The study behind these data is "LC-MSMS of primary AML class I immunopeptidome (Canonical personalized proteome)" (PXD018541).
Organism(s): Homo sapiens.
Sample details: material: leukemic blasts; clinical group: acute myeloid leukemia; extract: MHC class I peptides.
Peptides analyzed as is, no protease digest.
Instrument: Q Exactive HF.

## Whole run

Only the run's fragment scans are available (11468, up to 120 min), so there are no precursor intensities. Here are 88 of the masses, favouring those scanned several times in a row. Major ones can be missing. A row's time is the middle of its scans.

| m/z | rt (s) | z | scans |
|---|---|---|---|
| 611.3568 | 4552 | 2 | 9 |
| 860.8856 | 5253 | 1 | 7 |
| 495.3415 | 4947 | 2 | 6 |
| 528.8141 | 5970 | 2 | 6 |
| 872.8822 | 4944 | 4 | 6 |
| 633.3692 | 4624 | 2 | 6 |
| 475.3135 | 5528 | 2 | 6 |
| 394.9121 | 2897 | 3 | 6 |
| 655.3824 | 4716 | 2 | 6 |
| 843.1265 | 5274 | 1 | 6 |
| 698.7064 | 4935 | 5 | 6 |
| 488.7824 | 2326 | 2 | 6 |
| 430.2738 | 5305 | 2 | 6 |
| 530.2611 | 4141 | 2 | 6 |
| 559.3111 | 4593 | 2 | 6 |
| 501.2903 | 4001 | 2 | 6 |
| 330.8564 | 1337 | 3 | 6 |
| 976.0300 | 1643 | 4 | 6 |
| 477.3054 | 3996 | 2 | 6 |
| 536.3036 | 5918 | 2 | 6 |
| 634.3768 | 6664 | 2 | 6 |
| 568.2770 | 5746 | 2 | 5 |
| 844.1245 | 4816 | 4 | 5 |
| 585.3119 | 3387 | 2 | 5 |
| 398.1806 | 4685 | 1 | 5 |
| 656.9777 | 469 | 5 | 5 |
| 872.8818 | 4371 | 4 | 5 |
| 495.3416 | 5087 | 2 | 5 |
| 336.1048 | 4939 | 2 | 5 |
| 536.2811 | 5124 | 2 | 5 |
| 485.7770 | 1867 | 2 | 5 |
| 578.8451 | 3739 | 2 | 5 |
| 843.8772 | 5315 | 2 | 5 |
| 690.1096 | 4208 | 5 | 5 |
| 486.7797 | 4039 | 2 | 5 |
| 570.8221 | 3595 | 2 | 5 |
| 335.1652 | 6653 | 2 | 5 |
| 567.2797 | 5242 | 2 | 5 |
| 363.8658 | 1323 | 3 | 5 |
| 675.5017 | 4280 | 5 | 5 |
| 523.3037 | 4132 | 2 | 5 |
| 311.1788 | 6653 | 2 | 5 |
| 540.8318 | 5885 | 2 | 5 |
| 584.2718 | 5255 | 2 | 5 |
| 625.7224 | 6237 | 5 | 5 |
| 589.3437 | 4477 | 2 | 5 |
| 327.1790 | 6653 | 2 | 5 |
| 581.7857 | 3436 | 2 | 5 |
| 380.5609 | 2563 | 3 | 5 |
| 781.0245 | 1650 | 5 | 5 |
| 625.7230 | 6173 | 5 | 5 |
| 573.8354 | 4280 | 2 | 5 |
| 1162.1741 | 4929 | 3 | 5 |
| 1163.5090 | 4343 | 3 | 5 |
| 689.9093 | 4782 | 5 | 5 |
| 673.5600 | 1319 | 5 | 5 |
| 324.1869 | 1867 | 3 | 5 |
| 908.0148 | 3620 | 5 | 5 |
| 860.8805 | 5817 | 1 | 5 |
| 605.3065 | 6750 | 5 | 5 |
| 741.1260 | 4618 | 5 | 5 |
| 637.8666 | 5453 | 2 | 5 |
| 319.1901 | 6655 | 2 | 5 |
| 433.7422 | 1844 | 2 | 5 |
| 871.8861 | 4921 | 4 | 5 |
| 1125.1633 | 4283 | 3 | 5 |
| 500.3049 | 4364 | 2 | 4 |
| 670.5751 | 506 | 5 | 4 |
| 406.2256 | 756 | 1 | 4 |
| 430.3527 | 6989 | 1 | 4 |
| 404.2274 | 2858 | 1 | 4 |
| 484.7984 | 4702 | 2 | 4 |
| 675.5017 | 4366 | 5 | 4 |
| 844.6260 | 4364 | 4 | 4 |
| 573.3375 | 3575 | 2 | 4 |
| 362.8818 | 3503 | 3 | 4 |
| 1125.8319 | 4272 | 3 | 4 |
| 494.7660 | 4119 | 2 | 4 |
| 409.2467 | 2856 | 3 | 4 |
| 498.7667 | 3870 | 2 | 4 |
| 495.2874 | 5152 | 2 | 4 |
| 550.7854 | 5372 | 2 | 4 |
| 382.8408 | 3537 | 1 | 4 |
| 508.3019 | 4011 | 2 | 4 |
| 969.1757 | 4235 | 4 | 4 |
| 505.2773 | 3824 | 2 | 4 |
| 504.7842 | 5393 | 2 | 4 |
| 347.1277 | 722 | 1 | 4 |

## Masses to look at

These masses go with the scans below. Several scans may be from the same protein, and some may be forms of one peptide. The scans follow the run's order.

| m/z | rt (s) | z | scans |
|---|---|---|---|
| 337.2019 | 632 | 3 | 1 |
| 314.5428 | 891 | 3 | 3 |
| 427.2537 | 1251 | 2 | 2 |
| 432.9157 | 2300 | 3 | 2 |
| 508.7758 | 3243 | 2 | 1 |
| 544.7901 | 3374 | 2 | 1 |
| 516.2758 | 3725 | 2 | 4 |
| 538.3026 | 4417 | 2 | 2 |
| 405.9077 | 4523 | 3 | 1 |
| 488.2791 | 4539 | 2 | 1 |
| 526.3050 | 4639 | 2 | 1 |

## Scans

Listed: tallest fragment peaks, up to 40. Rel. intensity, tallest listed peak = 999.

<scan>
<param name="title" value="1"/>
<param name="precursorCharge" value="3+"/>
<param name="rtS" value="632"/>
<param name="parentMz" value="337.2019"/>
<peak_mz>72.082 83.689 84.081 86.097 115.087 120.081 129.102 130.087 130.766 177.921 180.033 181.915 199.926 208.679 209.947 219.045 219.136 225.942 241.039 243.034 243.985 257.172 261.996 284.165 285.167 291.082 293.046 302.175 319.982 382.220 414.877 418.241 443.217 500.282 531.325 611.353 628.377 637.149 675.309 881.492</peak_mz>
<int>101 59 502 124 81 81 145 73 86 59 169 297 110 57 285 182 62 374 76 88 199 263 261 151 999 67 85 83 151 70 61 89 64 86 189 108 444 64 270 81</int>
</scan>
Peak identities:
* 418.241 = y3
* 531.325 = y4
* 628.377 = y5
* 285.167 = b3
* 382.220 = b4
* 129.102 = y1-H2O
* 130.087 = y1-NH3
* 611.353 = y5-NH3
* 257.172 = a3
* 84.081 = Imm-K-NH3
* 86.097 = Imm-L/I
Candidate: RGAPPIRDK (prob. 0.99)
Source protein: Lactosylceramide 1,3-N-acetyl-beta-D-glucosaminyltransferase (B3GNT5, Q9BYG0)

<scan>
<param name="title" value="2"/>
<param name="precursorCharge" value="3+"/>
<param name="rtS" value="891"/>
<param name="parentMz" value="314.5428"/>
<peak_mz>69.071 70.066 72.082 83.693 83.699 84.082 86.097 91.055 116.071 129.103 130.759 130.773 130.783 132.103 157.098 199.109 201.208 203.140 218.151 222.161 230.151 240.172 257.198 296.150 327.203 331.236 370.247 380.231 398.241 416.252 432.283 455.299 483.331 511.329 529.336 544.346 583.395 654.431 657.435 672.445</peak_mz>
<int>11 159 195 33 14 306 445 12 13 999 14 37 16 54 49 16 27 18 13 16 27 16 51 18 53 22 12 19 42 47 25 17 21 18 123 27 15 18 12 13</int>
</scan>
Peak identities:
* 132.103 = y1
* 203.140 = y2
* 331.236 = y3
* 432.283 = y4
* 529.336 = y5
* 657.435 = y6
* 157.098 = b2
* 370.247 = b7(2+)
* 511.329 = y5-H2O
* 129.103 = a2
* 257.198 = a3
* 199.109 = int PT
* 230.151 = int TK
* 327.203 = int KPT
* 398.241 = int PTKA
* 455.299 = int KKPT
* 70.066 = Imm-P
* 72.082 = Imm-V
* 84.082 = Imm-K-NH3
* 86.097 = Imm-L/I
Candidate: GVKKPTKAL (prob. 0.99)
Source protein: Branched-chain-amino-acid aminotransferase, cytosolic (BCAT1, P54687)

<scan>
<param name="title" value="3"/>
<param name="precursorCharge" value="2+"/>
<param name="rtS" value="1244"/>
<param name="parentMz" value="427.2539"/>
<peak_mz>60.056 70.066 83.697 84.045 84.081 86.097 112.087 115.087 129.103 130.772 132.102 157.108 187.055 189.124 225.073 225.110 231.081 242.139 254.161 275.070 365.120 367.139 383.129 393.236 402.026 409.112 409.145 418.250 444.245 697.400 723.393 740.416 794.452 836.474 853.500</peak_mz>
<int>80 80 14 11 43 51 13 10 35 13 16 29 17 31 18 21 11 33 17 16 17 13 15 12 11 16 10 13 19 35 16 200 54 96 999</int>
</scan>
Peak identities:
* 132.102 = y1
* 189.124 = y2
* 444.245 = y5
* 697.400 = y7
* 254.161 = b2
* 393.236 = b3-NH3
* 418.250 = prec-H2O(2+)
* 853.500 = prec
* 70.066 = Imm-P
* 86.097 = Imm-L/I
* 112.087 = Imm-R-NH3
Candidate: RPRPGTGL (prob. 0.85)
Source protein: Transmembrane emp24 domain-containing protein 9 (TMED9, Q9BVK6)

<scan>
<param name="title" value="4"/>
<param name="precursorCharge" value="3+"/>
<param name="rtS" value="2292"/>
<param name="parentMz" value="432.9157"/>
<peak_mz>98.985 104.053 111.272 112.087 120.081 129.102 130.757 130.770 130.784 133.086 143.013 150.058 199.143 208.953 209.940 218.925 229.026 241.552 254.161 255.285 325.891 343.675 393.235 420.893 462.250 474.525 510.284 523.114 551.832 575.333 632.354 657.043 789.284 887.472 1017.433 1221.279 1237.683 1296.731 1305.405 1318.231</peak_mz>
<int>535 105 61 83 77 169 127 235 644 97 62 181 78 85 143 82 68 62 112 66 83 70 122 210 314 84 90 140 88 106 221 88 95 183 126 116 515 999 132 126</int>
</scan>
Against scan 3, this peptide measures about 443.23 Da heavier. Recurring here: scan 3's b2. Moved by the same mass: scan 3's y1 to 575.333 (y5 here), y2 to 632.354 (y6 here), y5 to 887.472 (y9 here).
Peak identities:
* 150.058 = y1
* 462.250 = y4
* 575.333 = y5
* 632.354 = y6
* 887.472 = y9
* 254.161 = b2
* 393.235 = b3-NH3
* 1296.731 = prec
* 104.053 = Imm-M
* 112.087 = Imm-R-NH3
Candidate: RPRPGTGLGRVM (prob. 0.99)
Source protein: Transmembrane emp24 domain-containing protein 9 (TMED9, Q9BVK6)

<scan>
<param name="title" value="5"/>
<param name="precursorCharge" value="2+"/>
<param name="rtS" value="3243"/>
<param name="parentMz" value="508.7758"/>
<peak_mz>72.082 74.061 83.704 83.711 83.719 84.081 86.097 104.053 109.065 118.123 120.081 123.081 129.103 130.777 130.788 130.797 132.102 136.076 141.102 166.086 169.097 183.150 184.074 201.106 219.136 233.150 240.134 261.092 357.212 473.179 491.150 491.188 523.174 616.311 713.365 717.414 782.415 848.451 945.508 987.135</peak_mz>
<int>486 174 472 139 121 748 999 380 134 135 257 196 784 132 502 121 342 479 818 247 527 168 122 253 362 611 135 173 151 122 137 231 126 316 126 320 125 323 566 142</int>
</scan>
Peak identities:
* 132.102 = y1
* 233.150 = y2
* 717.414 = y6
* 848.451 = y7
* 945.508 = y8
* 169.097 = b2
* 141.102 = a2
* 357.212 = int EKV
* 713.365 = int PMQEKV
* 72.082 = Imm-V
* 74.061 = Imm-T
* 84.081 = Imm-K-NH3
* 86.097 = Imm-L/I
* 104.053 = Imm-M
Candidate: APMQEKVTL (prob. 0.99)
Source protein: Protein cramped-like (CRAMP1, Q96RY5)

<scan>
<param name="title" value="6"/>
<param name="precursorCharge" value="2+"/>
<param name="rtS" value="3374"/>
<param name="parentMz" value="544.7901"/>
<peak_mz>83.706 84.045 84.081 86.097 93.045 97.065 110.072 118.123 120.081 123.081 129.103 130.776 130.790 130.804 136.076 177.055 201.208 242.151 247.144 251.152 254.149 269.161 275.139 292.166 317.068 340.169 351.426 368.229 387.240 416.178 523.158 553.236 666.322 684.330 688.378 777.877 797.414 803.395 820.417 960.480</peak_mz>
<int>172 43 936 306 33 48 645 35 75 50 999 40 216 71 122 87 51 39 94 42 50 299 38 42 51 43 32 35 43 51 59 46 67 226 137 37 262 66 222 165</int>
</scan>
Peak identities:
* 269.161 = y2
* 368.229 = y3
* 684.330 = y6
* 797.414 = y7
* 960.480 = y8
* 292.166 = b2
* 820.417 = b7
* 251.152 = y2-H2O
* 666.322 = y6-H2O
* 275.139 = b2-NH3
* 387.240 = b3-H2O
* 803.395 = b7-NH3
* 416.178 = int SDNV
* 84.081 = Imm-K-NH3
* 86.097 = Imm-L/I
* 110.072 = Imm-H
* 136.076 = Imm-Y
Candidate: KYLSDNVHL (prob. 0.99)
Source protein: Hsp90 co-chaperone Cdc37 (CDC37, Q16543)

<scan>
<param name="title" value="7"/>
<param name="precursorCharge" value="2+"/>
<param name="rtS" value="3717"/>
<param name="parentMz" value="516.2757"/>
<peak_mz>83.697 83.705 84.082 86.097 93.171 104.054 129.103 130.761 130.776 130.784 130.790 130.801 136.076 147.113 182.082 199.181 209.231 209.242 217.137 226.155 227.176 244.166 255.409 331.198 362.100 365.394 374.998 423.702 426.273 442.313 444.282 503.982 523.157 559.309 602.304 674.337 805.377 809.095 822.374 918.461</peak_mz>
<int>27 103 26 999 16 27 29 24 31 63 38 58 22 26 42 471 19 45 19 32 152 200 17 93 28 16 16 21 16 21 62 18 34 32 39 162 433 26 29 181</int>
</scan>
Peak identities:
* 147.113 = y1
* 244.166 = y2
* 331.198 = y3
* 444.282 = y4
* 559.309 = y5
* 674.337 = y6
* 805.377 = y7
* 918.461 = y8
* 227.176 = b2
* 129.103 = y1-H2O
* 226.155 = y2-H2O
* 426.273 = y4-H2O
* 199.181 = a2
* 362.100 = int MDD
* 84.082 = Imm-K-NH3
* 86.097 = Imm-L/I
* 104.054 = Imm-M
Candidate: ILMDDLSPK (prob. 0.99)
Source protein: PABIR family member 2 (PABIR2, Q7Z309)

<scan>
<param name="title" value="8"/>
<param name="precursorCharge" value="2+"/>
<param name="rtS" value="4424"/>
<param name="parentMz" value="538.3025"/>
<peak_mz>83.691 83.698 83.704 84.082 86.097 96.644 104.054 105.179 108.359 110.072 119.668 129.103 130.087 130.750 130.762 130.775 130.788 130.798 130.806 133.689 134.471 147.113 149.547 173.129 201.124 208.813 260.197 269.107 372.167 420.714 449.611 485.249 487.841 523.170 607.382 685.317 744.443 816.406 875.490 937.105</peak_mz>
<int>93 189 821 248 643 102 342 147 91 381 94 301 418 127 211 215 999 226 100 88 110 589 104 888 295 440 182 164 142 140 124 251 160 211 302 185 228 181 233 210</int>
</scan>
Peak identities:
* 147.113 = y1
* 260.197 = y2
* 607.382 = y5
* 744.443 = y6
* 875.490 = y7
* 201.124 = b2
* 816.406 = b7
* 129.103 = y1-H2O
* 130.087 = y1-NH3
* 685.317 = b6-H2O
* 173.129 = a2
* 269.107 = int MH
* 372.167 = int HSF
* 485.249 = int HSFI
* 84.082 = Imm-K-NH3
* 86.097 = Imm-L/I
* 104.054 = Imm-M
* 110.072 = Imm-H
Candidate: SLMHSFILK (prob. 0.99)
Source protein: Dynein light chain roadblock-type 1 (DYNLRB1, Q9NP97)

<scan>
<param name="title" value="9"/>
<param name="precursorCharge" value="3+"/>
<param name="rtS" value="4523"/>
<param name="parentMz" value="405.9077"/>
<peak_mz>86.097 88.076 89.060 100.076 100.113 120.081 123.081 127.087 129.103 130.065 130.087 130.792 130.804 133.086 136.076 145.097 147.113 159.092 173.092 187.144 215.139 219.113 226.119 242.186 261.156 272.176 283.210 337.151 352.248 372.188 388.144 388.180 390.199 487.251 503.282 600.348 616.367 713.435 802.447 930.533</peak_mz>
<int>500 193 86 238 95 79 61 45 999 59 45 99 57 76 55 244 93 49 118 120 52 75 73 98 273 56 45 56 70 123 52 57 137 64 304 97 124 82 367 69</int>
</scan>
Peak identities:
* 147.113 = y1
* 261.156 = y2
* 390.199 = y3
* 503.282 = y4
* 616.367 = y5
* 802.447 = y6
* 930.533 = y7
* 173.092 = b2
* 600.348 = b5
* 713.435 = b6
* 129.103 = y1-H2O
* 130.087 = y1-NH3
* 372.188 = y3-H2O
* 145.097 = a2
* 187.144 = int TL-CO
* 215.139 = int TL
* 242.186 = int LK
* 86.097 = Imm-L/I
* 159.092 = Imm-W
Candidate: ATLKWILENK (prob. 0.99)
Source protein: General transcription factor II-I (GTF2I, P78347) (or a close relative)

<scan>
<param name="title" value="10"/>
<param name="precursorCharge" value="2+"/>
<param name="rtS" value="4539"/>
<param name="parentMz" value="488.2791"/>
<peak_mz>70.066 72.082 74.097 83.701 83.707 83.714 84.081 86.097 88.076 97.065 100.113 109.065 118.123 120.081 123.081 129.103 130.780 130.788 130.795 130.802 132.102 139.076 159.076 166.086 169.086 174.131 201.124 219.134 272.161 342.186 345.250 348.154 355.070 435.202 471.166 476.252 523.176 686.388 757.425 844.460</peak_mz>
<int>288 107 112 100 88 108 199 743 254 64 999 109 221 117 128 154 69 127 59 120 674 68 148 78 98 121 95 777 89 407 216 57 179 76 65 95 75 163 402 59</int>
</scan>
Peak identities:
* 132.102 = y1
* 219.134 = y2
* 476.252 = b4
* 686.388 = b6
* 757.425 = b7
* 844.460 = b8
* 201.124 = y2-H2O
* 272.161 = y3-H2O
* 159.076 = int AS
* 348.154 = int PYS
* 70.066 = Imm-P
* 84.081 = Imm-K-NH3
* 86.097 = Imm-L/I
Candidate: KPYSPLASL (prob. 0.99)
Source protein: Nuclear factor of activated T-cells, cytoplasmic 2 (NFATC2, Q13469)

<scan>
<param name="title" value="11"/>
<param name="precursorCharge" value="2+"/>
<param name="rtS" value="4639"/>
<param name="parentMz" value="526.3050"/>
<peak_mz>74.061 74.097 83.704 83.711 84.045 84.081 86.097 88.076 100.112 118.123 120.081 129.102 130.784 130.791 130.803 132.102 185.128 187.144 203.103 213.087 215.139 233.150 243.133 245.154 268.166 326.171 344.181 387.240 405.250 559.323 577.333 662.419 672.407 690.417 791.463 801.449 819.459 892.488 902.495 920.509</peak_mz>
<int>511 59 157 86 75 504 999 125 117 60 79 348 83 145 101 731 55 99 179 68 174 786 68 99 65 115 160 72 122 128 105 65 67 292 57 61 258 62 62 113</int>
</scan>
Peak identities:
* 132.102 = y1
* 233.150 = y2
* 405.250 = b3
* 577.333 = b5
* 690.417 = b6
* 819.459 = b7
* 920.509 = b8
* 215.139 = y2-H2O
* 344.181 = y3-H2O
* 387.240 = b3-H2O
* 559.323 = b5-H2O
* 672.407 = b6-H2O
* 801.449 = b7-H2O
* 902.495 = b8-H2O
* 662.419 = a6
* 791.463 = a7
* 185.128 = int LA
* 243.133 = int LE
* 74.061 = Imm-T
* 84.045 = Imm-E-H2O
* 84.081 = Imm-K-NH3
* 86.097 = Imm-L/I
Candidate: KYLATLETL (prob. 0.99)
Source protein: Tyrosine-protein kinase JAK1 (JAK1, P23458)

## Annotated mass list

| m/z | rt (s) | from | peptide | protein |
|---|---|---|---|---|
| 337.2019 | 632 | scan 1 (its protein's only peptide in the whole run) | RGAPPIRDK | B3GNT5 (rests on one peptide) |
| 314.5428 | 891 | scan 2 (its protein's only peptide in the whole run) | GVKKPTKAL | BCAT1 (rests on one peptide) |
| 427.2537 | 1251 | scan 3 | RPRPGTGL | TMED9 |
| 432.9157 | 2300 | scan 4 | RPRPGTGLGRVM | TMED9 |
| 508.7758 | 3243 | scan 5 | APMQEKVTL | CRAMP1 |
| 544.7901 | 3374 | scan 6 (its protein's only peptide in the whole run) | KYLSDNVHL | CDC37 (rests on one peptide) |
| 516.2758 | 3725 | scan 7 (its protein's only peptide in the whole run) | ILMDDLSPK | PABIR2 (rests on one peptide) |
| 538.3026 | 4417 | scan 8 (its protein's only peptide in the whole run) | SLMHSFILK | DYNLRB1 (rests on one peptide) |
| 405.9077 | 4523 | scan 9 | ATLKWILENK | GTF2I (or a close relative) |
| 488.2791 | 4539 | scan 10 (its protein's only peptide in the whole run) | KPYSPLASL | NFATC2 (rests on one peptide) |
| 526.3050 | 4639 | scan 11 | KYLATLETL | JAK1 |

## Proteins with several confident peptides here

- Scans 3 and 4: 2 peptides of Transmembrane emp24 domain-containing protein 9 (TMED9, Q9BVK6). These scans cover residues 11-22 of its 235 residues.